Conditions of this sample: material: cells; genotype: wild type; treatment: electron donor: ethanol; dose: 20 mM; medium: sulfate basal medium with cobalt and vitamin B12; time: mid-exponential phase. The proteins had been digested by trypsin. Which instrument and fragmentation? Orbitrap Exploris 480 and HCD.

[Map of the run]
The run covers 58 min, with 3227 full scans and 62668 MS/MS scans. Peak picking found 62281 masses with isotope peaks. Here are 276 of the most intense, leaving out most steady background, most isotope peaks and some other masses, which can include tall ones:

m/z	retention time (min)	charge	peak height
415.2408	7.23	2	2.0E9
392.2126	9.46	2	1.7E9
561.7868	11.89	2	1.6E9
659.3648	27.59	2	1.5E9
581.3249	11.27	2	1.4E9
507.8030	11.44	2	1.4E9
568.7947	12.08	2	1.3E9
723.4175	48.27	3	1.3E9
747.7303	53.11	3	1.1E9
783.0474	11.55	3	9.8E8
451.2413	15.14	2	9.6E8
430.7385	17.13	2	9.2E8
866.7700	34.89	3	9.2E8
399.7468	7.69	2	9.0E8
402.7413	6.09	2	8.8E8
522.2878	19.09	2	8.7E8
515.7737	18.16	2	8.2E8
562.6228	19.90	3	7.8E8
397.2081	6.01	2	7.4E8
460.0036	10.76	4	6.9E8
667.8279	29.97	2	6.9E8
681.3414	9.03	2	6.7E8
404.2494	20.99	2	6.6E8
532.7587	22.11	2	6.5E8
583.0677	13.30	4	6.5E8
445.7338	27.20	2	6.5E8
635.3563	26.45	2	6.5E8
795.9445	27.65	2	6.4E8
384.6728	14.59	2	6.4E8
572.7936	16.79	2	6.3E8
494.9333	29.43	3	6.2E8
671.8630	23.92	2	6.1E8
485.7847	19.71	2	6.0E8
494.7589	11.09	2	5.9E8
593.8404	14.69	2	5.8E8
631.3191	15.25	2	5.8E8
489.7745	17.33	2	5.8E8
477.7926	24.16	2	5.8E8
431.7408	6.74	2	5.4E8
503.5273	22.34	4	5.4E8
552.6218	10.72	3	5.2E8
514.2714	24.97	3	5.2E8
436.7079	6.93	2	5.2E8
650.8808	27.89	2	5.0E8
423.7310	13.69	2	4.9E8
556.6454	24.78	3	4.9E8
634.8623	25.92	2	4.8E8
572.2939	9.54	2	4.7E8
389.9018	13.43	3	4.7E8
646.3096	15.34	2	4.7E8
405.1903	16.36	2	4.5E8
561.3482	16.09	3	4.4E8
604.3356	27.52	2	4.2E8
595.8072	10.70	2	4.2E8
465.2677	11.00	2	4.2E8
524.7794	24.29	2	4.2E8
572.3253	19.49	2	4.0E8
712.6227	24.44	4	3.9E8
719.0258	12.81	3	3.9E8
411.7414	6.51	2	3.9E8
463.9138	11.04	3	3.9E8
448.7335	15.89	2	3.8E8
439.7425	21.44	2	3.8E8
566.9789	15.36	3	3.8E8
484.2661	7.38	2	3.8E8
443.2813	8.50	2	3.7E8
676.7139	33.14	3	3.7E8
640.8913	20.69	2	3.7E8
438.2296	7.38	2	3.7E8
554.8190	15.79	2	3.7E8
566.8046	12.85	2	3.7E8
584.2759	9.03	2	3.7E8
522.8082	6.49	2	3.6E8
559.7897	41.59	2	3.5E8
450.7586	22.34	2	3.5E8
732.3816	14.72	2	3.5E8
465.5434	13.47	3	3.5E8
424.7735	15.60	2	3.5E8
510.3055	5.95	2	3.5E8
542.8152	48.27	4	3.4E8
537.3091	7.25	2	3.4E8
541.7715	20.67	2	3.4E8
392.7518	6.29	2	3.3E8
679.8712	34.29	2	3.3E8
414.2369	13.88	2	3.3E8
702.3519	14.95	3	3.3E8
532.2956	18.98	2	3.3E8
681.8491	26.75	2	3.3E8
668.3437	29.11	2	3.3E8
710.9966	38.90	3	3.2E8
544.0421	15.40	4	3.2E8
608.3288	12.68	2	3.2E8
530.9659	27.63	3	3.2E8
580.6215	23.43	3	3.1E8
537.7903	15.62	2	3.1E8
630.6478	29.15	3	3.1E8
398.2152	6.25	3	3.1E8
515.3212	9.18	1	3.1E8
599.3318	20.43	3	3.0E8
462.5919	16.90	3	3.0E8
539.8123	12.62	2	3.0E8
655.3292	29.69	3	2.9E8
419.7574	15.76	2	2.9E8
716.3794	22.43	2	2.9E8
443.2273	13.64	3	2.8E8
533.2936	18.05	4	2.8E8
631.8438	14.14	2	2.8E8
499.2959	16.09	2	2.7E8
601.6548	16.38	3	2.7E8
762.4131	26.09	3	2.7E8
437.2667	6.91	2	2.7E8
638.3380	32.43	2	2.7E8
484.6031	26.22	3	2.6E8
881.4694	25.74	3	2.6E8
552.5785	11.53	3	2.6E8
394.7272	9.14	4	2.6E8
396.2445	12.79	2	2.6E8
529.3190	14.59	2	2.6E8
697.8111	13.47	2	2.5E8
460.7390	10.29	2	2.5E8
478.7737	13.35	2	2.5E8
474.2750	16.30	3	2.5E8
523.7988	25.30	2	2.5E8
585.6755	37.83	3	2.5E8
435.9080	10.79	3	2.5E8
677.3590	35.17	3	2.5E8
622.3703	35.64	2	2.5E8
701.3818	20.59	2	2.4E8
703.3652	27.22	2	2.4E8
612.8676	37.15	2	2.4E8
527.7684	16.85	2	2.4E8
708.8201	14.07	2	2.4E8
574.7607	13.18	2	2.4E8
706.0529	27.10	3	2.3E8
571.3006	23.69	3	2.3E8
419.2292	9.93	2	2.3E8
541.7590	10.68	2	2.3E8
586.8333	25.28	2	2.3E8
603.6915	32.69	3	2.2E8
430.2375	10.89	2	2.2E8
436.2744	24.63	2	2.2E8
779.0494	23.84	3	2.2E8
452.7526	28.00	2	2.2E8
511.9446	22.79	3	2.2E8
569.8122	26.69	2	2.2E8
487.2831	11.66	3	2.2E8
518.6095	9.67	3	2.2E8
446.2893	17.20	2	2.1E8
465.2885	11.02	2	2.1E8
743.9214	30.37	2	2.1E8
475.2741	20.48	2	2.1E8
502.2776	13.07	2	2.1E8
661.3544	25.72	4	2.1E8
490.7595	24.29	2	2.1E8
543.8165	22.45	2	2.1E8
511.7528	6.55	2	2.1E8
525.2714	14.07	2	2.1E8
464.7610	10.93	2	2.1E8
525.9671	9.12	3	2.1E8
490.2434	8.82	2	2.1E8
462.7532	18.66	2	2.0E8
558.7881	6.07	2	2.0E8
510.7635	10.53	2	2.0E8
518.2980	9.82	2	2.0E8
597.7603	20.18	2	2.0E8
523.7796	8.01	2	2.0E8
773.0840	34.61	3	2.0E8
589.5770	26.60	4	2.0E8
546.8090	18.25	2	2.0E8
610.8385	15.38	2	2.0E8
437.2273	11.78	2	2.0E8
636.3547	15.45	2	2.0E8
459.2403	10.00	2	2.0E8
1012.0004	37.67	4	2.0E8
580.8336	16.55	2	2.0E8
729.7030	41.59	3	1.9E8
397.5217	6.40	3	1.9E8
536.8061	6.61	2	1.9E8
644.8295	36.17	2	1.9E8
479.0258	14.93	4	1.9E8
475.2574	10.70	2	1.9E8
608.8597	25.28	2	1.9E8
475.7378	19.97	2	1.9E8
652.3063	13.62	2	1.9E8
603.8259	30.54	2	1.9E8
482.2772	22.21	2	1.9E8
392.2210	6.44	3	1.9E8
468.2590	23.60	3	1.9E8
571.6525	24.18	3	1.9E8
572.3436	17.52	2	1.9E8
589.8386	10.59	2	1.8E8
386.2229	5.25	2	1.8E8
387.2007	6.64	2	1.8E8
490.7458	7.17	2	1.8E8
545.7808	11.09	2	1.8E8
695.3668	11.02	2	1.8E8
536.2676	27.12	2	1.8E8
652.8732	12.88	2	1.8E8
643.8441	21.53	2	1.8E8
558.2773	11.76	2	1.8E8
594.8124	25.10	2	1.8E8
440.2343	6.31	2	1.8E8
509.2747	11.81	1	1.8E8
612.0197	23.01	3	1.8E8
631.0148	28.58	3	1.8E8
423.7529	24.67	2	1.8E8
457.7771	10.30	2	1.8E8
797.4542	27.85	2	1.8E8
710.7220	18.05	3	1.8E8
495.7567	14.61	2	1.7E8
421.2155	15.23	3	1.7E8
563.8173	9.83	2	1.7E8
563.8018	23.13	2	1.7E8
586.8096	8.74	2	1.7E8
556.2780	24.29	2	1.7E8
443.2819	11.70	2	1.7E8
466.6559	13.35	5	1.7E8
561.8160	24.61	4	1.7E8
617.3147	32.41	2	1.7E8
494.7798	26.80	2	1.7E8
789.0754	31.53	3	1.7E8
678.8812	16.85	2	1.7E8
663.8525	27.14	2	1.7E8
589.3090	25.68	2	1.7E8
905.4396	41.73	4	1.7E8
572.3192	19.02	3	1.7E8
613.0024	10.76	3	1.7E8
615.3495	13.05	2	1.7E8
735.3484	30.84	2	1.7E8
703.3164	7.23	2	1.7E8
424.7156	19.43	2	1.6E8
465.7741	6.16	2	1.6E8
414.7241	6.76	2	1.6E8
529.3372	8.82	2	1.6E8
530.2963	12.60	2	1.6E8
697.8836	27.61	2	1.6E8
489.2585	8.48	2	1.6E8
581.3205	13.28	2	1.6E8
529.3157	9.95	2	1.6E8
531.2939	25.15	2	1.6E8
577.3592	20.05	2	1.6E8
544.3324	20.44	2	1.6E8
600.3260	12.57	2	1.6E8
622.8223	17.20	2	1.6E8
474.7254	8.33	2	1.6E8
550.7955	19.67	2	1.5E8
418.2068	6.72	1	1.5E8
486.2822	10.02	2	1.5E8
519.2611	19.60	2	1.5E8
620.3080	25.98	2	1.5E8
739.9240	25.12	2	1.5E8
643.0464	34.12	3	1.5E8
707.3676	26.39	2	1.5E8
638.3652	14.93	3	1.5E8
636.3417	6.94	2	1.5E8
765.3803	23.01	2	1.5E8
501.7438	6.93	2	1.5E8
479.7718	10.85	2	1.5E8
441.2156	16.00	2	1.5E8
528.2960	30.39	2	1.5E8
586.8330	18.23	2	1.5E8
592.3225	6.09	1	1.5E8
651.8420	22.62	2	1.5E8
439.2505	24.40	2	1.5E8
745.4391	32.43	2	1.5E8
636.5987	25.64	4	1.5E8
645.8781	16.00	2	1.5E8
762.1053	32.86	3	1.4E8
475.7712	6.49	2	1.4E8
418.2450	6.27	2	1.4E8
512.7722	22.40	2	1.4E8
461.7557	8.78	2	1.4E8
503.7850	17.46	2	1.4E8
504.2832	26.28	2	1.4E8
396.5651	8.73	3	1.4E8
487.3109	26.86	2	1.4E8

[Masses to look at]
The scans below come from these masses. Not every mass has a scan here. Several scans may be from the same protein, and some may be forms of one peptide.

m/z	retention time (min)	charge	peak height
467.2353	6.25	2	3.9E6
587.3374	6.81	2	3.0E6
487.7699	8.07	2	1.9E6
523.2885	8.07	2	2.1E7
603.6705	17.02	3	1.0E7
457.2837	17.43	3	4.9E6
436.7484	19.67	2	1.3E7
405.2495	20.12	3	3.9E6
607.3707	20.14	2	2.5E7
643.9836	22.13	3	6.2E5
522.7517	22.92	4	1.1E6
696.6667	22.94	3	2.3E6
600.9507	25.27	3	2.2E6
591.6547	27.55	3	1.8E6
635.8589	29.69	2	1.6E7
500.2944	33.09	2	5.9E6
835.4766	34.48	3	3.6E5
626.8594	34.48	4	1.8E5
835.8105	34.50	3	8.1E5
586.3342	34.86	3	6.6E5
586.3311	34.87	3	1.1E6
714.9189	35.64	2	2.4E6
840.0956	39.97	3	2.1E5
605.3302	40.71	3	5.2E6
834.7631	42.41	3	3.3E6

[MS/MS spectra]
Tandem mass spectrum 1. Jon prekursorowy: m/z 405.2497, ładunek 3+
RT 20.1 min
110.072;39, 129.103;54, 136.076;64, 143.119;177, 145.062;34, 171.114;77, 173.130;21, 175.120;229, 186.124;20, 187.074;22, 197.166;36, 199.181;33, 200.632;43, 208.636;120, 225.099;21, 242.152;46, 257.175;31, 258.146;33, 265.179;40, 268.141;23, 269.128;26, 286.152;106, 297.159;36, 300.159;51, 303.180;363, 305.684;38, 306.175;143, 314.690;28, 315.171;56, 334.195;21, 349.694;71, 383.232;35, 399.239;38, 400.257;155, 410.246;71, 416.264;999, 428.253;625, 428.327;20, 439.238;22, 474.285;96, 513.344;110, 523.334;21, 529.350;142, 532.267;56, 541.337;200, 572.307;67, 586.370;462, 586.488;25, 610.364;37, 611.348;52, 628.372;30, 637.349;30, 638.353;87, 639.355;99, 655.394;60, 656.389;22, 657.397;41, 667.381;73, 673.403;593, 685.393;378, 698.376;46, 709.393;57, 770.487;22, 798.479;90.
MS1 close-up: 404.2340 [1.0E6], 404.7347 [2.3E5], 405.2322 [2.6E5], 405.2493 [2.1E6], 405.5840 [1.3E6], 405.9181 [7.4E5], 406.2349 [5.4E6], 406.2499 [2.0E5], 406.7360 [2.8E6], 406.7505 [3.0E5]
Call: KGEIISGIIQR
How sure: very high
Marked peaks:
| m/z | ion |
|---|---|
| 143.119 | int(GI-CO) |
| 145.062 | int(SG) |
| 171.114 | int(GI) |
| 175.120 | y1 |
| 186.124 | b2 |
| 187.074 | int(GE) |
| 208.636 | y3^2+ |
| 242.152 | int(IQ) |
| 258.146 | int(ISG) |
| 265.179 | y4^2+ |
| 286.152 | y2-NH3 |
| 297.159 | b3-H2O |
| 300.159 | int(GEI) |
| 303.180 | y2 |
| 305.684 | b6-H2O^2+ |
| 306.175 | b6-NH3^2+ |
| 314.690 | b6^2+ |
| 315.171 | b3 |
| 334.195 | b7-H2O^2+ |
| 400.257 | a4 |
| 410.246 | b4-H2O |
| 416.264 | y3 |
| 428.253 | b4 |
| 513.344 | a5 |
| 523.334 | b5-H2O |
| 529.350 | y4 |
| 541.337 | b5 |
| 586.370 | y5 |
| 610.364 | b6-H2O |
| 611.348 | b6-NH3 |
| 628.372 | b6 |
| 655.394 | y6-H2O |
| 657.397 | a7 |
| 667.381 | b7-H2O |
| 673.403 | y6 |
| 685.393 | b7 |
| 770.487 | a8 |
| 798.479 | b8 |

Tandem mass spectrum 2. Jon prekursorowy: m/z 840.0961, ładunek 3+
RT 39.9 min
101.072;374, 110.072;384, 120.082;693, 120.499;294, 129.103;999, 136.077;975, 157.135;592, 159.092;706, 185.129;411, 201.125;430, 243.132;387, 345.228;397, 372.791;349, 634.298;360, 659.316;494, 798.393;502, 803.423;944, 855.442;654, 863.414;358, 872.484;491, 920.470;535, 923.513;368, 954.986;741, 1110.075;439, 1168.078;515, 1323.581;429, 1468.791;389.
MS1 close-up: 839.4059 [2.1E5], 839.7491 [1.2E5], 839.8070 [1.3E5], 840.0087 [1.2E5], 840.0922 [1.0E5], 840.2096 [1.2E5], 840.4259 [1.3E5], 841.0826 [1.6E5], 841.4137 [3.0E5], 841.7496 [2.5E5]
Call: AIDPNVALEDEM(ox)GFKLAVEDLGR
How sure: high
Marked peaks:
| m/z | ion |
|---|---|
| 120.082 | Imm-F |
| 157.135 | a2 |
| 185.129 | b2 |
| 345.228 | y3 |
| 798.393 | y14^2+ |
| 855.442 | y8-NH3 |
| 872.484 | y8 |
| 954.986 | y17^2+ |
| 1110.075 | y20^2+ |

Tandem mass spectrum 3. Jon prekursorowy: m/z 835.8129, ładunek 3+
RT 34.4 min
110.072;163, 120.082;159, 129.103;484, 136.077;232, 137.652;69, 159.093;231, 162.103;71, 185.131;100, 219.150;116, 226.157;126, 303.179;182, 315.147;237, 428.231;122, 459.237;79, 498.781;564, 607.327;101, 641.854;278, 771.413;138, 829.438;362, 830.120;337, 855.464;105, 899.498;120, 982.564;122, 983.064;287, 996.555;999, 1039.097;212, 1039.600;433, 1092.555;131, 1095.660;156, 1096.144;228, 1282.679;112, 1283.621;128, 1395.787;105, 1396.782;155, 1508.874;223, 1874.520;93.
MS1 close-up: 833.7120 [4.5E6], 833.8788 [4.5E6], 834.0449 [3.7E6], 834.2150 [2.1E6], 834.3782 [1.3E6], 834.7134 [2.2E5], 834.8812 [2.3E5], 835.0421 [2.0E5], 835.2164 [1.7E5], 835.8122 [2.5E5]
Call: AGWIINLGRTEALLPKEEQIPR as its M+1 isotope
How sure: high
Marked peaks:
| m/z | ion |
|---|---|
| 159.093 | Imm-W |
| 185.131 | int(AL) |
| 226.157 | int(PK) |
| 315.147 | b3 |
| 428.231 | b4 |
| 498.781 | y8^2+ |
| 641.854 | b12^2+ |
| 771.413 | y6 |
| 899.498 | y7 |
| 982.564 | y17^2+ |
| 983.064 | y17^2+ iso1 |
| 996.555 | y8 |
| 1039.097 | y18^2+ |
| 1039.600 | y18^2+ iso1 |
| 1095.660 | y19^2+ |
| 1282.679 | b12 |
| 1395.787 | b13 |
| 1396.782 | b13 iso1 |
| 1508.874 | b14 |

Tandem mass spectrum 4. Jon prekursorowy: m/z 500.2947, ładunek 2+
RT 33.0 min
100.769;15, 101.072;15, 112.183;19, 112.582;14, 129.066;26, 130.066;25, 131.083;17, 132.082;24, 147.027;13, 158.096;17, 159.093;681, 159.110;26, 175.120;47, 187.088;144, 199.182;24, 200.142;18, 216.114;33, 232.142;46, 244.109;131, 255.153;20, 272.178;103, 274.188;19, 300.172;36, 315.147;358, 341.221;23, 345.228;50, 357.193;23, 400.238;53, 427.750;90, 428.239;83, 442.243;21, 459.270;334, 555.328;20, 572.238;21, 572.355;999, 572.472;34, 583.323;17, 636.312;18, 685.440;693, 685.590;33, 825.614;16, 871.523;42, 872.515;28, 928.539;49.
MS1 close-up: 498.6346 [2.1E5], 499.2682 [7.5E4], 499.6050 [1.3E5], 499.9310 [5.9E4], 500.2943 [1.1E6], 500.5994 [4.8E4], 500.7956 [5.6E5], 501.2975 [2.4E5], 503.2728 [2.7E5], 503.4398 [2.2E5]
Call: AGWIINLGR
How sure: very high
Marked peaks:
| m/z | ion |
|---|---|
| 101.072 | a2 |
| 129.066 | b2 |
| 158.096 | y1-NH3 |
| 159.093 | Imm-W |
| 175.120 | y1 |
| 216.114 | int(GW-CO) |
| 232.142 | y2 |
| 244.109 | int(GW) |
| 272.178 | int(WI-CO) |
| 300.172 | int(WI) |
| 315.147 | b3 |
| 341.221 | int(IIN) |
| 345.228 | y3 |
| 357.193 | int(GWI) |
| 427.750 | y7-NH3^2+ |
| 442.243 | y4-NH3 |
| 459.270 | y4 |
| 555.328 | y5-NH3 |
| 572.355 | y5 |
| 685.440 | y6 |
| 871.523 | y7 |
| 928.539 | y8 |

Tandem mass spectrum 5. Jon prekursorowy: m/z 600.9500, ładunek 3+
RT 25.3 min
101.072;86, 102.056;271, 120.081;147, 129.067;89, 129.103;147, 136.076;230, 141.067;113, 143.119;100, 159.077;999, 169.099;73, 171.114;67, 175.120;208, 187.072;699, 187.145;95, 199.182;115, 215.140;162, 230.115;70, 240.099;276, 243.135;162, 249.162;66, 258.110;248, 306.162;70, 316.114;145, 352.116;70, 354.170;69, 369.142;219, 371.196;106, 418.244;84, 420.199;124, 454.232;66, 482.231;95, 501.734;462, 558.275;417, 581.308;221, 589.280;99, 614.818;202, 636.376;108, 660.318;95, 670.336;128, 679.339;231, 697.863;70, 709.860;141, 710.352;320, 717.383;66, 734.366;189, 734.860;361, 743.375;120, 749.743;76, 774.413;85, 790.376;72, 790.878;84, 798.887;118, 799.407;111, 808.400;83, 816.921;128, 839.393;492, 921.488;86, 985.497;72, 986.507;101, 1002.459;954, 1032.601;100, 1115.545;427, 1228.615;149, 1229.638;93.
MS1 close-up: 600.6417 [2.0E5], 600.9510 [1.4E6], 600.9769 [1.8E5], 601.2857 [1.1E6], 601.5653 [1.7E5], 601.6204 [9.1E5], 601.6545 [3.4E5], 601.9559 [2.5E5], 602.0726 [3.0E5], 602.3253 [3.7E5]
Call: DAEQEIIYEEYKDR
How sure: very high
Marked peaks:
| m/z | ion |
|---|---|
| 101.072 | Imm-Q |
| 102.056 | Imm-E |
| 136.076 | Imm-Y |
| 159.077 | a2 |
| 175.120 | y1 |
| 187.072 | b2 |
| 215.140 | int(EI-CO) |
| 230.115 | int(EQ-CO) |
| 240.099 | int(EQ-H2O) |
| 243.135 | int(EI) |
| 258.110 | int(EQ) |
| 316.114 | b3 |
| 371.196 | int(QEI) |
| 418.244 | y3 |
| 420.199 | y6^2+ |
| 501.734 | y7^2+ |
| 558.275 | y8^2+ |
| 581.308 | y4 |
| 614.818 | y9^2+ |
| 670.336 | y10-H2O^2+ |
| 679.339 | y10^2+ |
| 710.352 | y5 |
| 734.366 | y11-H2O^2+ |
| 734.860 | y11-NH3^2+ |
| 743.375 | y11^2+ |
| 798.887 | y12-H2O^2+ |
| 839.393 | y6 |
| 1002.459 | y7 |
| 1115.545 | y8 |

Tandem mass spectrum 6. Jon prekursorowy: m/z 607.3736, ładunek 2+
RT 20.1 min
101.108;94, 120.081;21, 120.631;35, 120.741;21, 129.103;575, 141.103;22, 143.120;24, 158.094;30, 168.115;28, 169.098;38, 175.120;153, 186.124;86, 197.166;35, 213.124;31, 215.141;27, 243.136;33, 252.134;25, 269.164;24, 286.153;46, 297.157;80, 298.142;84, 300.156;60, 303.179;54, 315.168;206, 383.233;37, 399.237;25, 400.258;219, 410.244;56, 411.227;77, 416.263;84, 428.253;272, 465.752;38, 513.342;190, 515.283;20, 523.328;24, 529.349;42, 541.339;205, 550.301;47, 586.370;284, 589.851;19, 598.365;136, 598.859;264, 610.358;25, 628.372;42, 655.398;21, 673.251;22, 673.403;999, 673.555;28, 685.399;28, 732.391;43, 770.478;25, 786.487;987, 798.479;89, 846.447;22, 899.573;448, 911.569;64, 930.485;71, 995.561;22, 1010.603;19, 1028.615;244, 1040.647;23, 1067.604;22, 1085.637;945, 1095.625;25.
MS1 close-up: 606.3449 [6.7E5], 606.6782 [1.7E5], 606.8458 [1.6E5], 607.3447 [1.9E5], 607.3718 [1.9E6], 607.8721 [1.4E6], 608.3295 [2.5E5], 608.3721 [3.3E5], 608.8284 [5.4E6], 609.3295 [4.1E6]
The same neutral mass as scan 1, in a different charge state and at about the same time. Shared peaks include that scan's b6, b8, y1, y2, y3, y4, y5 and y6.
Call: KGEIISGIIQR
How sure: very high
Marked peaks:
| m/z | ion |
|---|---|
| 101.108 | a1 |
| 158.094 | y1-NH3 |
| 168.115 | b2-H2O |
| 169.098 | b2-NH3 |
| 175.120 | y1 |
| 186.124 | b2 |
| 215.141 | int(EI-CO) |
| 243.136 | int(EI) |
| 286.153 | y2-NH3 |
| 297.157 | b3-H2O |
| 298.142 | b3-NH3 |
| 300.156 | int(GEI) |
| 303.179 | y2 |
| 315.168 | b3 |
| 399.237 | y3-NH3 |
| 400.258 | a4 |
| 410.244 | b4-H2O |
| 411.227 | b4-NH3 |
| 416.263 | y3 |
| 428.253 | b4 |
| 513.342 | a5 |
| 523.328 | b5-H2O |
| 529.349 | y4 |
| 541.339 | b5 |
| 586.370 | y5 |
| 598.365 | parent-H2O^2+ |
| 598.859 | parent-NH3^2+ |
| 610.358 | b6-H2O |
| 628.372 | b6 |
| 655.398 | y6-H2O |
| 673.403 | y6 |
| 770.478 | a8 |
| 786.487 | y7 |
| 798.479 | b8 |
| 899.573 | y8 |
| 911.569 | b9 |
| 1010.603 | y9-H2O |
| 1028.615 | y9 |
| 1085.637 | y10 |

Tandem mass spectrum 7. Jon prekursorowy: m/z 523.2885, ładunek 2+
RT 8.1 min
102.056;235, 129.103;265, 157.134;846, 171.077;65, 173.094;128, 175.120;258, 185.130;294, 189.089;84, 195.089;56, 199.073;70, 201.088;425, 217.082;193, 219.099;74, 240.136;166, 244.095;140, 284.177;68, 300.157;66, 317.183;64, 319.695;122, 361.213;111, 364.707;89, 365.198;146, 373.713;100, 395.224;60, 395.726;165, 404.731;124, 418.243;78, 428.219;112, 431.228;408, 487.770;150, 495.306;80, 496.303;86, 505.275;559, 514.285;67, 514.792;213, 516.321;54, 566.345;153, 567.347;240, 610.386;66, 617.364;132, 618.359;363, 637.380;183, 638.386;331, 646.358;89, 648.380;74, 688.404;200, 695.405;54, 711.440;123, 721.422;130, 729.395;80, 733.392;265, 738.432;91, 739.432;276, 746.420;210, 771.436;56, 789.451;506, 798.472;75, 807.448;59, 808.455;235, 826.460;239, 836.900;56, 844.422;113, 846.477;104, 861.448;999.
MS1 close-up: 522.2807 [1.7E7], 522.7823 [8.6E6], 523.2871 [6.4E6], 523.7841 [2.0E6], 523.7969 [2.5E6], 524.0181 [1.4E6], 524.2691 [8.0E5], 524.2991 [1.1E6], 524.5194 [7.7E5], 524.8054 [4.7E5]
Call: AIDQISKDR
How sure: very high
Marked peaks:
| m/z | ion |
|---|---|
| 157.134 | a2 |
| 175.120 | y1 |
| 185.130 | b2 |
| 244.095 | int(DQ) |
| 300.157 | b3 |
| 364.707 | y6-H2O^2+ |
| 365.198 | y6-NH3^2+ |
| 373.713 | y6^2+ |
| 418.243 | y3 |
| 428.219 | b4 |
| 431.228 | y7^2+ |
| 487.770 | y8^2+ |
| 505.275 | y4 |
| 514.285 | parent-H2O^2+ |
| 618.359 | y5 |
| 729.395 | y6-NH3 |
| 746.420 | y6 |
| 844.422 | y7-NH3 |
| 861.448 | y7 |
Another precursor seems to contribute: RPAAVAATSEA, 2+, precursor 522.28. Ions: y2 219.099, b5 495.306, b6 566.345, b7 637.380, b8 738.432

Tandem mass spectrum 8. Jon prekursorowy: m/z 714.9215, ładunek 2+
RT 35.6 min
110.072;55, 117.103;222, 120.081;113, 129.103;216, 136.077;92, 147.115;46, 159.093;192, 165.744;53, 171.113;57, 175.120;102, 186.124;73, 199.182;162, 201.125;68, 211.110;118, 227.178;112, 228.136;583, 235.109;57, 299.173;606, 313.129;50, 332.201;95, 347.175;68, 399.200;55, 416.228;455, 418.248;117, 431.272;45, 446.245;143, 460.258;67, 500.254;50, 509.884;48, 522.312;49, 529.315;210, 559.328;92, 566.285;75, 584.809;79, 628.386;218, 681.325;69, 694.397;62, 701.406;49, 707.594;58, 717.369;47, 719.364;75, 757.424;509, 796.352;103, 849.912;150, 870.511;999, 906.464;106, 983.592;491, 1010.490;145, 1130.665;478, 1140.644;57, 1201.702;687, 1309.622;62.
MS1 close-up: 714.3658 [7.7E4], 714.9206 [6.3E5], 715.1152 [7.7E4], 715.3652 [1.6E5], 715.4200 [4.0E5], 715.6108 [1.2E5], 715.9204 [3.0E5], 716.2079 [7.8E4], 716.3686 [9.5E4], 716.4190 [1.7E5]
Call: VQAFIIEVLPSGR
How sure: very high
Marked peaks:
| m/z | ion |
|---|---|
| 120.081 | Imm-F |
| 175.120 | y1 |
| 199.182 | int(II-CO) |
| 211.110 | b2-NH3 |
| 227.178 | int(II) |
| 228.136 | b2 |
| 299.173 | b3 |
| 332.201 | int(AFI) |
| 347.175 | int(QAF) |
| 399.200 | y4-NH3 |
| 416.228 | y4 |
| 418.248 | a4 |
| 446.245 | b4 |
| 460.258 | int(QAFI) |
| 529.315 | y5 |
| 559.328 | b5 |
| 628.386 | y6 |
| 757.424 | y7 |
| 870.511 | y8 |
| 983.592 | y9 |
| 1130.665 | y10 |
| 1201.702 | y11 |

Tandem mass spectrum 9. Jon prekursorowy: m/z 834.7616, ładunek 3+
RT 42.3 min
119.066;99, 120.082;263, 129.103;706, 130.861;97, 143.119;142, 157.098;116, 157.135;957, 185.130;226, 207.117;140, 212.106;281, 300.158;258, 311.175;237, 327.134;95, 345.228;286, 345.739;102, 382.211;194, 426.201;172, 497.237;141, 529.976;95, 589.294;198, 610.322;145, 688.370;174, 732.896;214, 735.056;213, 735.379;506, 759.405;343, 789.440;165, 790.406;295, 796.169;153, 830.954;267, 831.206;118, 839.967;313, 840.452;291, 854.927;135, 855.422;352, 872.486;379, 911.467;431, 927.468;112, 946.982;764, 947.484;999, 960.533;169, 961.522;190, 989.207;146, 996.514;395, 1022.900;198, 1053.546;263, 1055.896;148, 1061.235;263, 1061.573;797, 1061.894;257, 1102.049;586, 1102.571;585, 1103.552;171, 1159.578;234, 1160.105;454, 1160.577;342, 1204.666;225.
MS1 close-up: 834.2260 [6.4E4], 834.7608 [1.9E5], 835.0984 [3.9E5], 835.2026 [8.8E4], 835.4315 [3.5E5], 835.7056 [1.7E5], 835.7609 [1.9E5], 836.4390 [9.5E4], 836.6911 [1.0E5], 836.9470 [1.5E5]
Relative to scan 2, this peptide measures about 16.00 Da lighter. Shared peaks include that scan's b2, y3 and y8. Moved by the same mass, divided by the ion's charge: scan 2's y14^2+ to 790.406, y17^2+ to 946.982, y20^2+ to 1102.049.
Call: AIDPNVALEDEMGFKLAVEDLGR
How sure: very high
Marked peaks:
| m/z | ion |
|---|---|
| 120.082 | Imm-F |
| 157.135 | a2 |
| 185.130 | b2 |
| 300.158 | b3 |
| 311.175 | int(PNV) |
| 327.134 | int(DPN) |
| 345.228 | y3 |
| 382.211 | int(PNVA) |
| 426.201 | int(DPNV) |
| 589.294 | y5 |
| 610.322 | b6 |
| 688.370 | y6 |
| 732.896 | y13^2+ |
| 759.405 | y7 |
| 790.406 | y14^2+ |
| 854.927 | y15^2+ |
| 872.486 | y8 |
| 911.467 | y16^2+ |
| 946.982 | y17^2+ |
| 947.484 | y17^2+ iso1 |
| 996.514 | y18^2+ |
| 1053.546 | y19^2+ |
| 1102.049 | y20^2+ |
| 1159.578 | y21^2+ |
| 1204.666 | y11 |

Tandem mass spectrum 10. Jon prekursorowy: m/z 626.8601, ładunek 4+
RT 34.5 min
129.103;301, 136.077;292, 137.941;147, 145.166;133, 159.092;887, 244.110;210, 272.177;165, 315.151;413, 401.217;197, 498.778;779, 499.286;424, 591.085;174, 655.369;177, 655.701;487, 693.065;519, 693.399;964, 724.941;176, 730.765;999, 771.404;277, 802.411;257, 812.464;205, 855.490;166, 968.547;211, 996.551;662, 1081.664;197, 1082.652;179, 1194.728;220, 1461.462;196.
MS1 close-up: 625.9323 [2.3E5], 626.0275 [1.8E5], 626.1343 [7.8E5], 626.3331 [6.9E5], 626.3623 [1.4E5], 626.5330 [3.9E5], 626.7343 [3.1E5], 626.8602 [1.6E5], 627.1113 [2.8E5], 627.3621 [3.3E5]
Call: AGWIINLGRTEALLPKEEQIPR
How sure: high
Marked peaks:
| m/z | ion |
|---|---|
| 159.092 | Imm-W |
| 244.110 | int(GW) |
| 272.177 | y2 |
| 315.151 | b3 |
| 498.778 | y8^2+ |
| 655.369 | b6 |
| 693.065 | y18^3+ |
| 693.399 | y18^3+ iso1 |
| 730.765 | y19^3+ |
| 771.404 | y6 |
| 996.551 | y8 |

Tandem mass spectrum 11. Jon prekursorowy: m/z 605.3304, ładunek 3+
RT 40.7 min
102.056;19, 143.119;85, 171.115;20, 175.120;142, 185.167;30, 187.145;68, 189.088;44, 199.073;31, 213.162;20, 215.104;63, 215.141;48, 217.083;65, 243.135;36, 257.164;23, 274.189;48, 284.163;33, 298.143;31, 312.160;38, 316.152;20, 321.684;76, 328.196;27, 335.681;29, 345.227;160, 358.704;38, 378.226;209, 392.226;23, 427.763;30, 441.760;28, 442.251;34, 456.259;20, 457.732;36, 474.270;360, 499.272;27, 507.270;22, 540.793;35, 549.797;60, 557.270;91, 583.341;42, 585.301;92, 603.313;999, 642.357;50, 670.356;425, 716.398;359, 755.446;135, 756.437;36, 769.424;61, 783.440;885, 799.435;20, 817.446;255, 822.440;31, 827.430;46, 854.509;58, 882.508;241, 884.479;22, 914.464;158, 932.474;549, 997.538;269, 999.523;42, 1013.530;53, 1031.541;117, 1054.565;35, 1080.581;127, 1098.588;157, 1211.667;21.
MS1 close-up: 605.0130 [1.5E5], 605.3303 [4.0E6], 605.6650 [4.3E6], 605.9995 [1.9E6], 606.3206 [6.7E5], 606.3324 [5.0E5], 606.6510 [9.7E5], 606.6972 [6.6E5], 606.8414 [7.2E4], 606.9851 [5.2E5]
Call: GIDRDLLVDTLEEAVR
How sure: very high
Marked peaks:
| m/z | ion |
|---|---|
| 102.056 | Imm-E |
| 143.119 | a2 |
| 171.115 | b2 |
| 175.120 | y1 |
| 185.167 | int(LV-CO) |
| 187.145 | int(TL-CO) |
| 189.088 | int(DT-CO) |
| 199.073 | int(DT-H2O) |
| 213.162 | int(LV) |
| 215.104 | int(VD) |
| 215.141 | int(TL) |
| 217.083 | int(DT) |
| 243.135 | int(LE) |
| 257.164 | y2-NH3 |
| 274.189 | y2 |
| 298.143 | int(VDT-H2O) |
| 316.152 | int(VDT) |
| 328.196 | y3-NH3 |
| 335.681 | b6^2+ |
| 345.227 | y3 |
| 358.704 | y6^2+ |
| 392.226 | b7^2+ |
| 441.760 | b8^2+ |
| 456.259 | y4-H2O |
| 457.732 | y8-H2O^2+ |
| 474.270 | y4 |
| 499.272 | b9^2+ |
| 507.270 | y9-H2O^2+ |
| 540.793 | b10-H2O^2+ |
| 549.797 | b10^2+ |
| 557.270 | b5 |
| 585.301 | y5-H2O |
| 603.313 | y5 |
| 642.357 | a6 |
| 670.356 | b6 |
| 716.398 | y6 |
| 755.446 | a7 |
| 783.440 | b7 |
| 799.435 | y7-H2O |
| 817.446 | y7 |
| 822.440 | y14^2+ |
| 854.509 | a8 |
| 882.508 | b8 |
| 914.464 | y8-H2O |
| 932.474 | y8 |
| 997.538 | b9 |
| 1013.530 | y9-H2O |
| 1031.541 | y9 |
| 1080.581 | b10-H2O |
| 1098.588 | b10 |
| 1211.667 | b11 |

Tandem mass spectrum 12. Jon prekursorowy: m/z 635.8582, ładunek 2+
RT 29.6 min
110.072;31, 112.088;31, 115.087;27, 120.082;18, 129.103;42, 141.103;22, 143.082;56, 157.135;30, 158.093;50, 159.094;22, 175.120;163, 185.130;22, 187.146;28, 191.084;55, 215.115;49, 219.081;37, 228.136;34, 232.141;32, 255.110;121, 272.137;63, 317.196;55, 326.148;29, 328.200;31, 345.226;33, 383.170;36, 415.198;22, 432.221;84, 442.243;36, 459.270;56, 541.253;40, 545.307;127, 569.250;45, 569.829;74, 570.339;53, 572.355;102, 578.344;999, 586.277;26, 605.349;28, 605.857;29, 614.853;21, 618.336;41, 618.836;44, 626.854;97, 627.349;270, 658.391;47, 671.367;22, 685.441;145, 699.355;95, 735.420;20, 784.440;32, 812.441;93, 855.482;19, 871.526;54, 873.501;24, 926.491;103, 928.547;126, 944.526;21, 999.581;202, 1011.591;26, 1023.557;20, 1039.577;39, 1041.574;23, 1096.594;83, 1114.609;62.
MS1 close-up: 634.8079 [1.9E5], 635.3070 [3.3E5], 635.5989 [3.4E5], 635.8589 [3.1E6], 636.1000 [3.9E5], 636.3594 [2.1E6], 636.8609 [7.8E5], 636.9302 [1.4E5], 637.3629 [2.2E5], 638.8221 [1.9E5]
Compared with scan 4, this peptide measures about 271.13 Da heavier. Recurring here: that scan's y1, y2, y3, y4, y5, y6, y7 and y8. Moved by the same mass: that scan's b3 to 586.277 (b5 here).
Call: DRAGWIINLGR
How sure: very high
Marked peaks:
| m/z | ion |
|---|---|
| 112.088 | Imm-R-NH3 |
| 158.093 | y1-NH3 |
| 159.094 | Imm-W |
| 175.120 | y1 |
| 215.115 | y2-NH3 |
| 228.136 | int(IN) |
| 232.141 | y2 |
| 255.110 | b2-NH3 |
| 272.137 | b2 |
| 326.148 | b3-NH3 |
| 328.200 | y3-NH3 |
| 345.226 | y3 |
| 383.170 | b4-NH3 |
| 442.243 | y4-NH3 |
| 459.270 | y4 |
| 569.250 | b5-NH3 |
| 569.829 | y10-NH3^2+ |
| 572.355 | y5 |
| 578.344 | y10^2+ |
| 586.277 | b5 |
| 626.854 | parent-H2O^2+ |
| 627.349 | parent-NH3^2+ |
| 671.367 | a6 |
| 685.441 | y6 |
| 699.355 | b6 |
| 812.441 | b7 |
| 871.526 | y7 |
| 926.491 | b8 |
| 928.547 | y8 |
| 999.581 | y9 |
| 1039.577 | b9 |
| 1096.594 | b10 |
Another precursor seems to contribute: SMLTVHIDGKTTTIPAGGTILDAAR, 4+, precursor 635.60. Ions: b2 219.081, y3 317.196, y4 432.221, y5 545.307, y6 658.391, y10 944.526, y11 1041.574

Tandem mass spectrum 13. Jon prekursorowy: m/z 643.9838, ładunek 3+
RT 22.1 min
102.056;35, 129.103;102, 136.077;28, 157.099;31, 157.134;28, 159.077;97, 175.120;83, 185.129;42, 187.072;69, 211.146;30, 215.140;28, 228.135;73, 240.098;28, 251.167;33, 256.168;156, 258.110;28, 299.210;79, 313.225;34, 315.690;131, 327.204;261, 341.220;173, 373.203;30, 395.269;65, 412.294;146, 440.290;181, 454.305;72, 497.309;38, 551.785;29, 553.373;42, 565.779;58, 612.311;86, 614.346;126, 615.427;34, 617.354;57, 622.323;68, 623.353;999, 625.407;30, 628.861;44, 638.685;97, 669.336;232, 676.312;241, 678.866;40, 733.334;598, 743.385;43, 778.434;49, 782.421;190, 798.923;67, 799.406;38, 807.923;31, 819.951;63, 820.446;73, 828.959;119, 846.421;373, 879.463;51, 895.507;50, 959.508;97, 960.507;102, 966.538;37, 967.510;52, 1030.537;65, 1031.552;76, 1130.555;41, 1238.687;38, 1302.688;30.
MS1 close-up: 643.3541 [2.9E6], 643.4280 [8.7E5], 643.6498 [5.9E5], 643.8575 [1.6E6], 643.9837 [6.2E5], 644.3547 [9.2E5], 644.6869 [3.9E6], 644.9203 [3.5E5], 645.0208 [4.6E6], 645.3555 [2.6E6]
Call: DAEQEIIYEEYKDRK as its M+1 isotope
How sure: high
Marked peaks:
| m/z | ion |
|---|---|
| 102.056 | Imm-E |
| 129.103 | y1-H2O |
| 136.077 | Imm-Y |
| 159.077 | a2 |
| 187.072 | b2 |
| 565.779 | y8^2+ |
| 622.323 | y9^2+ |
| 678.866 | y10^2+ |
| 743.385 | y11^2+ |
| 1130.555 | y8 |

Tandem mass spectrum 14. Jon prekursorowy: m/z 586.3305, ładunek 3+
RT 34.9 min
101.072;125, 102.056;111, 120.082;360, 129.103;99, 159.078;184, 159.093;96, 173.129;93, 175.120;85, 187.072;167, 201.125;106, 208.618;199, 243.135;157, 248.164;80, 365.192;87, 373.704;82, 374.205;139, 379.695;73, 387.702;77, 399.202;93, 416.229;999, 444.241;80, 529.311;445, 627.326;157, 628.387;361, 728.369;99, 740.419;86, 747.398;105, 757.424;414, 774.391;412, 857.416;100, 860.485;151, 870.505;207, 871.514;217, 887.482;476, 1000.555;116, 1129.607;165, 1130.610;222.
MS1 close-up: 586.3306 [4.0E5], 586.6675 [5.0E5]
Relative to scan 8, this peptide measures about 328.14 Da heavier. Recurring here: scan 8's y1, y4, y5, y6, y7 and y8. Shifted by that mass: that scan's b3 to 627.326 (b6 here), b4 to 774.391 (b7 here), b5 to 887.482 (b8 here).
Call: GDRVQAFIIEVLPSGR
How sure: very high
Marked peaks:
| m/z | ion |
|---|---|
| 101.072 | Imm-Q |
| 102.056 | Imm-E |
| 120.082 | Imm-F |
| 175.120 | y1 |
| 208.618 | y4^2+ |
| 243.135 | int(IE) |
| 387.702 | b7^2+ |
| 399.202 | y4-NH3 |
| 416.229 | y4 |
| 444.241 | b8^2+ |
| 529.311 | y5 |
| 627.326 | b6 |
| 628.387 | y6 |
| 757.424 | y7 |
| 774.391 | b7 |
| 870.505 | y8 |
| 871.514 | y8 iso1 |
| 887.482 | b8 |
| 1000.555 | b9 |
| 1129.607 | b10 |
| 1130.610 | b10 iso1 |

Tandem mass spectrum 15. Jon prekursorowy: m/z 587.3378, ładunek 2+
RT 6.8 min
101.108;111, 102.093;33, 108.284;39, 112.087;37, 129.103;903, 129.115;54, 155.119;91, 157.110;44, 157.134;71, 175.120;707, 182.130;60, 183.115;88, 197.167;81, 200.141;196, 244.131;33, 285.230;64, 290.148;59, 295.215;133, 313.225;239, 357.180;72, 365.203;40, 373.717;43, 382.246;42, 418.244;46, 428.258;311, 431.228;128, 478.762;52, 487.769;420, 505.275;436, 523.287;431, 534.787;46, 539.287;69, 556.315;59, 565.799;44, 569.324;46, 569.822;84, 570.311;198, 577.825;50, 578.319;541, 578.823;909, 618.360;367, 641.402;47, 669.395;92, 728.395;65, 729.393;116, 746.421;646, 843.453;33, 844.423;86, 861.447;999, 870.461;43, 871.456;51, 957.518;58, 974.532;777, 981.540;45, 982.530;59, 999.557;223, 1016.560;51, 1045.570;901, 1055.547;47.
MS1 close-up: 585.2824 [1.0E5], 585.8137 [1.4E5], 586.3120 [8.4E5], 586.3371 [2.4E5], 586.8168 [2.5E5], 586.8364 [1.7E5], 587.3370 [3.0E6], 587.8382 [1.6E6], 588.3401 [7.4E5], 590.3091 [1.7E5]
Compared with scan 7, the neutral mass is about 128.10 Da heavier. Shared peaks include scan 7's y3, y4, y5, y6, y6^2+, y7, y7^2+ and y8^2+. Moved by the same mass: scan 7's b2 to 313.225 (b3 here), b3 to 428.258 (b4 here), b4 to 556.315 (b5 here).
Call: KAIDQISKDR
How sure: very high
Marked peaks:
| m/z | ion |
|---|---|
| 101.108 | a1 |
| 112.087 | Imm-R-NH3 |
| 129.115 | Imm-R |
| 157.110 | y1-H2O |
| 175.120 | y1 |
| 182.130 | b2-H2O |
| 183.115 | b2-NH3 |
| 200.141 | b2 |
| 244.131 | int(KD) |
| 285.230 | a3 |
| 290.148 | y2 |
| 295.215 | b3-H2O |
| 313.225 | b3 |
| 357.180 | int(IDQ) |
| 365.203 | y6-NH3^2+ |
| 373.717 | y6^2+ |
| 418.244 | y3 |
| 428.258 | b4 |
| 431.228 | y7^2+ |
| 478.762 | y8-H2O^2+ |
| 487.769 | y8^2+ |
| 505.275 | y4 |
| 523.287 | y9^2+ |
| 539.287 | b5-NH3 |
| 556.315 | b5 |
| 578.823 | parent-NH3^2+ |
| 618.360 | y5 |
| 641.402 | a6 |
| 669.395 | b6 |
| 729.393 | y6-NH3 |
| 746.421 | y6 |
| 844.423 | y7-NH3 |
| 861.447 | y7 |
| 974.532 | y8 |
| 981.540 | b9-H2O |
| 982.530 | b9-NH3 |
| 999.557 | b9 |
| 1045.570 | y9 |

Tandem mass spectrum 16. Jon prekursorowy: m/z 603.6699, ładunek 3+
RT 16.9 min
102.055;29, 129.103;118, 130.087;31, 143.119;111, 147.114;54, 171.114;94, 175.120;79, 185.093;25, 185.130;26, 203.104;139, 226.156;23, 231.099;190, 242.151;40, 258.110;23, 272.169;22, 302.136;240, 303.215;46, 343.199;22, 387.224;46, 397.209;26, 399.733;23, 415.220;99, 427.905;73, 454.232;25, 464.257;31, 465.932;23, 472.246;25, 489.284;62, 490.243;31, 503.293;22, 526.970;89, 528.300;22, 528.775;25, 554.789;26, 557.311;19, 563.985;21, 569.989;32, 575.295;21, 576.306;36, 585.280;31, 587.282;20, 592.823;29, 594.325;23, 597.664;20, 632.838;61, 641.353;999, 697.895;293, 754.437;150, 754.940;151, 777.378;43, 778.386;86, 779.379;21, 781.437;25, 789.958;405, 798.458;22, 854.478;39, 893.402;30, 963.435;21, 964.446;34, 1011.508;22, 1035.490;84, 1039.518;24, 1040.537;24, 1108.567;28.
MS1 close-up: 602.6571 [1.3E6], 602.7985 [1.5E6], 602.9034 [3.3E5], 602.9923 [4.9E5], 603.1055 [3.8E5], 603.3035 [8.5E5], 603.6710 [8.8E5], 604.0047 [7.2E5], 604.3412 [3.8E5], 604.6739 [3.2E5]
Call: TEALLPKEEQIPRER
How sure: very high
Marked peaks:
| m/z | ion |
|---|---|
| 102.055 | Imm-E |
| 175.120 | y1 |
| 185.130 | int(AL) |
| 203.104 | a2 |
| 226.156 | int(PK) |
| 231.099 | b2 |
| 242.151 | int(QI) |
| 258.110 | int(EQ) |
| 302.136 | b3 |
| 387.224 | a4 |
| 397.209 | b4-H2O |
| 399.733 | y6^2+ |
| 415.220 | b4 |
| 464.257 | y7^2+ |
| 503.293 | y12^3+ |
| 526.970 | y13^3+ |
| 528.300 | b5 |
| 528.775 | y8^2+ |
| 557.311 | y4 |
| 569.989 | y14^3+ |
| 592.823 | y9^2+ |
| 597.664 | parent-H2O^3+ |
| 632.838 | y10-NH3^2+ |
| 641.353 | y10^2+ |
| 697.895 | y11^2+ |
| 754.437 | y12^2+ |
| 754.940 | y12^2+ iso1 |
| 781.437 | y6-NH3 |
| 789.958 | y13^2+ |
| 798.458 | y6 |
| 854.478 | y14^2+ |
| 1039.518 | y8-NH3 |

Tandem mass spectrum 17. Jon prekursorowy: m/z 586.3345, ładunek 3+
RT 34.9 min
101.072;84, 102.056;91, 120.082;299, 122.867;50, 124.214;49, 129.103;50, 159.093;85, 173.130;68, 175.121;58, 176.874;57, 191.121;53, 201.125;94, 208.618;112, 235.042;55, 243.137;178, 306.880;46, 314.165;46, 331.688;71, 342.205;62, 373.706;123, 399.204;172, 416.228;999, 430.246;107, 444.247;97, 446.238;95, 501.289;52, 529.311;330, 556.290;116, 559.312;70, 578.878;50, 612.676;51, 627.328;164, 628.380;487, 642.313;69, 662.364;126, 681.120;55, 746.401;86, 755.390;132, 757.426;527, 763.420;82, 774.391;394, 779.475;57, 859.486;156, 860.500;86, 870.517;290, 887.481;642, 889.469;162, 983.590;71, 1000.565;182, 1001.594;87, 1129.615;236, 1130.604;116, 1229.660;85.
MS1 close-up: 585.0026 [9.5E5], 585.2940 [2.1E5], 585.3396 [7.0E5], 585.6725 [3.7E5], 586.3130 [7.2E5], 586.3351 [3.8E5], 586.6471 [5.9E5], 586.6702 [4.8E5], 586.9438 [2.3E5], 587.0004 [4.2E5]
Same precursor as scan 14 and at about the same time. Recurring here: scan 14's b10, y1, y4, y4^2+, y5, y6, y7 and y8.
Call: GDRVQAFIIEVLPSGR
How sure: very high
Marked peaks:
| m/z | ion |
|---|---|
| 101.072 | Imm-Q |
| 102.056 | Imm-E |
| 120.082 | Imm-F |
| 175.121 | y1 |
| 208.618 | y4^2+ |
| 243.137 | int(IE) |
| 314.165 | b6^2+ |
| 342.205 | int(IEV) |
| 399.204 | y4-NH3 |
| 416.228 | y4 |
| 444.247 | b8^2+ |
| 529.311 | y5 |
| 556.290 | b5 |
| 627.328 | b6 |
| 628.380 | y6 |
| 662.364 | b12-H2O^2+ |
| 746.401 | a7 |
| 757.426 | y7 |
| 763.420 | b14^2+ |
| 774.391 | b7 |
| 859.486 | a8 |
| 870.517 | y8 |
| 887.481 | b8 |
| 983.590 | y9 |
| 1000.565 | b9 |
| 1129.615 | b10 |

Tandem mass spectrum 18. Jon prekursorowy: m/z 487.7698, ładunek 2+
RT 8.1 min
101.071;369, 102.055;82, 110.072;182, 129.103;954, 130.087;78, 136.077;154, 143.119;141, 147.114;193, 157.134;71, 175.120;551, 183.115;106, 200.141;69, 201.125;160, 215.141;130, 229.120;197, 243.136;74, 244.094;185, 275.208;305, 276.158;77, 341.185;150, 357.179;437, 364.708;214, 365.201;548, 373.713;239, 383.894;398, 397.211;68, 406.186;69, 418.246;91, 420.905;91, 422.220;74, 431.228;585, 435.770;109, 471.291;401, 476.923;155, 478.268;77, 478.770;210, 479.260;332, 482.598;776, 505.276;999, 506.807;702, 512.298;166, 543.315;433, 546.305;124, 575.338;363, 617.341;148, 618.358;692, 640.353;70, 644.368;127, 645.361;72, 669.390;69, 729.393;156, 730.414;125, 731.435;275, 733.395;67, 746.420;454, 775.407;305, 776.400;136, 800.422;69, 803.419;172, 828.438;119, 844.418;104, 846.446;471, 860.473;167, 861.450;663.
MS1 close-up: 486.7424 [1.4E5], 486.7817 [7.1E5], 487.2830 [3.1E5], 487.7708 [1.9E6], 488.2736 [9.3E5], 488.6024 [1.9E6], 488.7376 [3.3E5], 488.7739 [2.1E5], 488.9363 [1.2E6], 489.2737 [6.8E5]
Compared with scan 7, the neutral mass is about 71.04 Da lighter. The two peak together, so the shorter may have broken off the longer in the ion source. Recurring here: that scan's y1, y3, y4, y5, y6, y6^2+, y7 and y7^2+. Shifted by that mass: that scan's b3 to 229.120 (b2 here), b4 to 357.179 (b3 here).
Call: IDQISKDR
How sure: very high
Marked peaks:
| m/z | ion |
|---|---|
| 101.071 | Imm-Q |
| 175.120 | y1 |
| 201.125 | a2 |
| 229.120 | b2 |
| 244.094 | int(DQ) |
| 357.179 | b3 |
| 364.708 | y6-H2O^2+ |
| 365.201 | y6-NH3^2+ |
| 373.713 | y6^2+ |
| 418.246 | y3 |
| 422.220 | y7-H2O^2+ |
| 431.228 | y7^2+ |
| 478.770 | parent-H2O^2+ |
| 479.260 | parent-NH3^2+ |
| 505.276 | y4 |
| 618.358 | y5 |
| 729.393 | y6-NH3 |
| 746.420 | y6 |
| 800.422 | b7 |
| 844.418 | y7-NH3 |
| 861.450 | y7 |

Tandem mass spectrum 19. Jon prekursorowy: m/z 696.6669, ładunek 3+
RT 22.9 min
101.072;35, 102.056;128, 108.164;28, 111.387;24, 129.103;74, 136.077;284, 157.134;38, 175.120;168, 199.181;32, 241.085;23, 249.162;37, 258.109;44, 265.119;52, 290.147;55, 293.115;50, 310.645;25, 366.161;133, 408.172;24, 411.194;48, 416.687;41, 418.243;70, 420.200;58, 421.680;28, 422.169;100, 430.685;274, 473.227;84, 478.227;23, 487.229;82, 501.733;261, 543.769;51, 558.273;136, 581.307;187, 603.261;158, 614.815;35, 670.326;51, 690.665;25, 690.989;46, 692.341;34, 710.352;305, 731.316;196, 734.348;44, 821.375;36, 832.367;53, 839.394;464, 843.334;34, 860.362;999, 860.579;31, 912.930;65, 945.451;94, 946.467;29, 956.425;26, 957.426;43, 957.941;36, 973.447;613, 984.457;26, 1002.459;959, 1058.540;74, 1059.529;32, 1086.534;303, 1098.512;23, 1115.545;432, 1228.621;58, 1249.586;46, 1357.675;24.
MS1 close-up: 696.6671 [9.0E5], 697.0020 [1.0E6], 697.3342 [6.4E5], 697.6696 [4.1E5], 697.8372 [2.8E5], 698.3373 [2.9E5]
Compared with scan 5, the neutral mass is about 287.15 Da heavier. Shared peaks include that scan's y5, y6, y6^2+, y7, y7^2+, y8, y8^2+ and y9^2+. Moved by the same mass: scan 5's b3 to 603.261 (b5 here).
Call: MRDAEQEIIYEEYKDR
How sure: very high
Marked peaks:
| m/z | ion |
|---|---|
| 101.072 | Imm-Q |
| 102.056 | Imm-E |
| 136.077 | Imm-Y |
| 175.120 | y1 |
| 258.109 | int(EQ) |
| 265.119 | int(YE-CO) |
| 290.147 | y2 |
| 293.115 | int(YE) |
| 366.161 | b6^2+ |
| 411.194 | y6-H2O^2+ |
| 418.243 | y3 |
| 420.200 | y6^2+ |
| 421.680 | b7-H2O^2+ |
| 422.169 | b7-NH3^2+ |
| 430.685 | b7^2+ |
| 478.227 | b8-H2O^2+ |
| 487.229 | b8^2+ |
| 501.733 | y7^2+ |
| 543.769 | b9^2+ |
| 558.273 | y8^2+ |
| 581.307 | y4 |
| 603.261 | b5 |
| 614.815 | y9^2+ |
| 690.665 | parent-H2O^3+ |
| 690.989 | parent-NH3^3+ |
| 692.341 | y5-H2O |
| 710.352 | y5 |
| 731.316 | b6 |
| 832.367 | a7 |
| 839.394 | y6 |
| 843.334 | b7-NH3 |
| 860.362 | b7 |
| 945.451 | a8 |
| 956.425 | b8-NH3 |
| 973.447 | b8 |
| 984.457 | y7-H2O |
| 1002.459 | y7 |
| 1058.540 | a9 |
| 1086.534 | b9 |
| 1098.512 | y8-NH3 |
| 1115.545 | y8 |
| 1228.621 | y9 |
| 1249.586 | b10 |
| 1357.675 | y10 |

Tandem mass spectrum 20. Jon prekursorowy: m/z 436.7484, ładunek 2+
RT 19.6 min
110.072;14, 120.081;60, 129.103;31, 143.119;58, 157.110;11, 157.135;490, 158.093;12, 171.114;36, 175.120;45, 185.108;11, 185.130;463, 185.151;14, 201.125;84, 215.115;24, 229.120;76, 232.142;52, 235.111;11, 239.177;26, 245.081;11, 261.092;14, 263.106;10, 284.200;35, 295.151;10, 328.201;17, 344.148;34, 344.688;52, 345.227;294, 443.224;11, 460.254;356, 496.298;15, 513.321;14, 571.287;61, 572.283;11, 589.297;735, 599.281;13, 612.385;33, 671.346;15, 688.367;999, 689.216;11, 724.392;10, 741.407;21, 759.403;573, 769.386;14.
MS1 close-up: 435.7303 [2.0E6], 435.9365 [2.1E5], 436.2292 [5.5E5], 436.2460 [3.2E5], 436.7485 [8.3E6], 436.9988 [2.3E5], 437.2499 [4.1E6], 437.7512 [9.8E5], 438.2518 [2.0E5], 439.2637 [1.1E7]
Compared with scan 9, the neutral mass is about 1629.78 Da lighter. The peaks in common include scan 9's y3, y5, y6 and y7. Shifted by that mass, divided by the ion's charge: scan 9's y21^2+ to 344.688 (y6^2+ here).
Call: LAVEDLGR
How sure: very high
Marked peaks:
| m/z | ion |
|---|---|
| 143.119 | int(AV-CO) |
| 157.110 | y1-H2O |
| 157.135 | a2 |
| 158.093 | y1-NH3 |
| 171.114 | int(AV) |
| 175.120 | y1 |
| 185.130 | b2 |
| 201.125 | int(VE-CO) |
| 215.115 | y2-NH3 |
| 229.120 | int(VE) |
| 232.142 | y2 |
| 284.200 | b3 |
| 295.151 | y5^2+ |
| 328.201 | y3-NH3 |
| 344.148 | int(VED) |
| 344.688 | y6^2+ |
| 345.227 | y3 |
| 443.224 | y4-NH3 |
| 460.254 | y4 |
| 571.287 | y5-H2O |
| 589.297 | y5 |
| 671.346 | y6-NH3 |
| 688.367 | y6 |
| 759.403 | y7 |

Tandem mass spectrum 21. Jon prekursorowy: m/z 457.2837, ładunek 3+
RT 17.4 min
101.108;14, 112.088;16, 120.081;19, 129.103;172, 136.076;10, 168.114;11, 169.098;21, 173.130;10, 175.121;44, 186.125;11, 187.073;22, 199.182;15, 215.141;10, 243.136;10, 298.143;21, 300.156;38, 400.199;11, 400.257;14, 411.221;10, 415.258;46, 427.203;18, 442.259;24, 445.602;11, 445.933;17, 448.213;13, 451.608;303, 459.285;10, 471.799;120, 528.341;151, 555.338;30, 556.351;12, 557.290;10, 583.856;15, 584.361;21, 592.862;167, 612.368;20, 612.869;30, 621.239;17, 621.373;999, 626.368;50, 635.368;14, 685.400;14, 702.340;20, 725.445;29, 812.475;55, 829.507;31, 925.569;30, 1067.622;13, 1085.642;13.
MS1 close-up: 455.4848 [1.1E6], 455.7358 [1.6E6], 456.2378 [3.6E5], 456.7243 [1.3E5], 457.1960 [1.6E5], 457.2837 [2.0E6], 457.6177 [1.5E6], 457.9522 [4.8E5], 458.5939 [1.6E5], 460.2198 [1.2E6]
Relative to scan 6, this peptide measures about 156.10 Da heavier. The peaks in common include scan 6's b2 and y1. Shifted by that mass: scan 6's y2 to 459.285 (y3 here), y6 to 829.507 (y7 here).
Call: KGEIISGIIQRR
How sure: very high
Marked peaks:
| m/z | ion |
|---|---|
| 101.108 | a1 |
| 112.088 | Imm-R-NH3 |
| 168.114 | b2-H2O |
| 169.098 | b2-NH3 |
| 175.121 | y1 |
| 186.125 | b2 |
| 187.073 | int(GE) |
| 215.141 | int(EI-CO) |
| 243.136 | int(EI) |
| 298.143 | b3-NH3 |
| 300.156 | int(GEI) |
| 411.221 | b4-NH3 |
| 415.258 | y7^2+ |
| 442.259 | y3-NH3 |
| 451.608 | parent-NH3^3+ |
| 459.285 | y3 |
| 471.799 | y8^2+ |
| 528.341 | y9^2+ |
| 555.338 | y4-NH3 |
| 583.856 | y10-H2O^2+ |
| 584.361 | y10-H2O^2+ iso1 |
| 592.862 | y10^2+ |
| 612.368 | y11-H2O^2+ |
| 612.869 | y11-NH3^2+ |
| 621.373 | y11^2+ |
| 685.400 | b7 |
| 725.445 | y6-NH3 |
| 812.475 | y7-NH3 |
| 829.507 | y7 |
| 925.569 | y8-NH3 |

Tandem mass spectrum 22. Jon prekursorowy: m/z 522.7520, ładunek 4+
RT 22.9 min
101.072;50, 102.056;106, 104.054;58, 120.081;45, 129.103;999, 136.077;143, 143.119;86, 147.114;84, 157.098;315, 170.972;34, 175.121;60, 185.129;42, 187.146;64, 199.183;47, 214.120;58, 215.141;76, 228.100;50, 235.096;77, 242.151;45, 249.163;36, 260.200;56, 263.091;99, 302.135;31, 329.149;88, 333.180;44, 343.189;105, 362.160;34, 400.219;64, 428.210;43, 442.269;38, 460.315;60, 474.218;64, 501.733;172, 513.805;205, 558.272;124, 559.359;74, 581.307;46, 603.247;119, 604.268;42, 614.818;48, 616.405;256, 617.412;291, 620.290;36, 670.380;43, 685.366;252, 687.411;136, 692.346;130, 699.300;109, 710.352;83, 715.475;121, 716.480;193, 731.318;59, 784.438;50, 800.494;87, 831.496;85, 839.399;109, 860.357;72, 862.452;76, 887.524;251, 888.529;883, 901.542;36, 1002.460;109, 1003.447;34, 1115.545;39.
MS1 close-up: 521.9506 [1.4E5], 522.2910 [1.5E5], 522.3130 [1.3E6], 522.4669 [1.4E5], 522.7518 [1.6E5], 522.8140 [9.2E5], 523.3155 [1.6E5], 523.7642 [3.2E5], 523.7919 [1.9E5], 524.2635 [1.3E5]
The same neutral mass as scan 19, in a different charge state and at about the same time. Recurring here: that scan's y4, y5, y6, y7, y7^2+, y8, y8^2+ and y9^2+.
Call: MRDAEQEIIYEEYKDR
How sure: very high
Marked peaks:
| m/z | ion |
|---|---|
| 101.072 | Imm-Q |
| 102.056 | Imm-E |
| 104.054 | Imm-M |
| 136.077 | Imm-Y |
| 175.121 | y1 |
| 302.135 | b5^2+ |
| 474.218 | b4 |
| 501.733 | y7^2+ |
| 558.272 | y8^2+ |
| 581.307 | y4 |
| 603.247 | b5 |
| 614.818 | y9^2+ |
| 692.346 | y5-H2O |
| 710.352 | y5 |
| 731.318 | b6 |
| 839.399 | y6 |
| 860.357 | b7 |
| 1002.460 | y7 |
| 1115.545 | y8 |
Another precursor seems to contribute: GVGDVGVTVLK, 2+, precursor 522.31. Ions: y1 147.114, b2 157.098, b3 214.120, y2 260.200, b4 329.149, y4 460.315, y6 616.405, y7 715.475, y9 887.524

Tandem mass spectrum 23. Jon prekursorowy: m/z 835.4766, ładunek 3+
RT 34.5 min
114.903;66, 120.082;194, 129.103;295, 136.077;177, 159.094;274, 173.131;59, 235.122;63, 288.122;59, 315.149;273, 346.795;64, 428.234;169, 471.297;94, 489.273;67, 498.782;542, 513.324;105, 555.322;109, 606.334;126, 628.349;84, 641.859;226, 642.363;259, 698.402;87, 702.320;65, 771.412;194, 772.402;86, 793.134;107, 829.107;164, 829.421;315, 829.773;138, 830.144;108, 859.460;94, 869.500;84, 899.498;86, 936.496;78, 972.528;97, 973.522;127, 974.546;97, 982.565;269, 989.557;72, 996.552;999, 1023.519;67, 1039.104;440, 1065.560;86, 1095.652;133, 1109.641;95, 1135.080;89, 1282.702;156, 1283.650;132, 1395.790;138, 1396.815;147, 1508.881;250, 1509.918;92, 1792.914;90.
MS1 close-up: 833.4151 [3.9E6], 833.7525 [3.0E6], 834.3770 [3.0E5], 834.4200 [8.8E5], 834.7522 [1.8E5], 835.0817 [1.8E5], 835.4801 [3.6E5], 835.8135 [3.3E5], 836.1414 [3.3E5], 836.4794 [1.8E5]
Same neutral mass as scan 10, at another charge and at about the same time. Shared peaks include that scan's b3, y6, y8 and y8^2+.
Call: AGWIINLGRTEALLPKEEQIPR
How sure: very high
Marked peaks:
| m/z | ion |
|---|---|
| 159.094 | Imm-W |
| 315.149 | b3 |
| 428.234 | b4 |
| 498.782 | y8^2+ |
| 513.324 | y4 |
| 555.322 | y9^2+ |
| 606.334 | b11^2+ |
| 641.859 | b12^2+ |
| 642.363 | y5 |
| 698.402 | b13^2+ |
| 771.412 | y6 |
| 899.498 | y7 |
| 982.565 | y17^2+ |
| 996.552 | y8 |
| 1039.104 | y18^2+ |
| 1095.652 | y19^2+ |
| 1109.641 | y9 |
| 1282.702 | b12 |
| 1395.790 | b13 |
| 1508.881 | b14 |

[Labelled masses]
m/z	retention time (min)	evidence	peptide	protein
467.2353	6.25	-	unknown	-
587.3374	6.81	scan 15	KAIDQISKDR	nusA
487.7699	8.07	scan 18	IDQISKDR	nusA
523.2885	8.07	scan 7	AIDQISKDR	nusA
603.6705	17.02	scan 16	TEALLPKEEQIPRER	nusA
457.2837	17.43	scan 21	KGEIISGIIQRR	nusA
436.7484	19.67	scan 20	LAVEDLGR	nusA
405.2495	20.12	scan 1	KGEIISGIIQR	nusA
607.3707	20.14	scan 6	KGEIISGIIQR	nusA
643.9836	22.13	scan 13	DAEQEIIYEEYKDRK as its M+1 isotope	nusA
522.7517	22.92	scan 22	MRDAEQEIIYEEYKDR	nusA
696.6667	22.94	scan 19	MRDAEQEIIYEEYKDR	nusA
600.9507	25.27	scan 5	DAEQEIIYEEYKDR	nusA
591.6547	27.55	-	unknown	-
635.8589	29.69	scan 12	DRAGWIINLGR	nusA
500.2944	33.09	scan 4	AGWIINLGR	nusA
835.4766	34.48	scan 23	AGWIINLGRTEALLPKEEQIPR	nusA
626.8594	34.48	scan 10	AGWIINLGRTEALLPKEEQIPR	nusA
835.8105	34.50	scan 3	AGWIINLGRTEALLPKEEQIPR as its M+1 isotope	nusA
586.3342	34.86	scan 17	GDRVQAFIIEVLPSGR	nusA
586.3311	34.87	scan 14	GDRVQAFIIEVLPSGR	nusA
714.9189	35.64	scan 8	VQAFIIEVLPSGR	nusA
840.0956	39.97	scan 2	AIDPNVALEDEM(ox)GFKLAVEDLGR	nusA
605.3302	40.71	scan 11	GIDRDLLVDTLEEAVR	nusA
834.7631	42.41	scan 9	AIDPNVALEDEMGFKLAVEDLGR	nusA

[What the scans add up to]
- Scans 1, 2, 3, 4, 5, 6, 7, 8, 9, 10, 11, 12, 13, 14, 15, 16, 17, 18, 19, 20, 21, 22 and 23: 17 peptides of Transcription termination/antitermination protein NusA (nusA, A0A4P6HLR2, Solidesulfovibrio carbinolicus). These scans cover residues 6-31, 83-105, 119-172 and 176-191 of its 471 residues.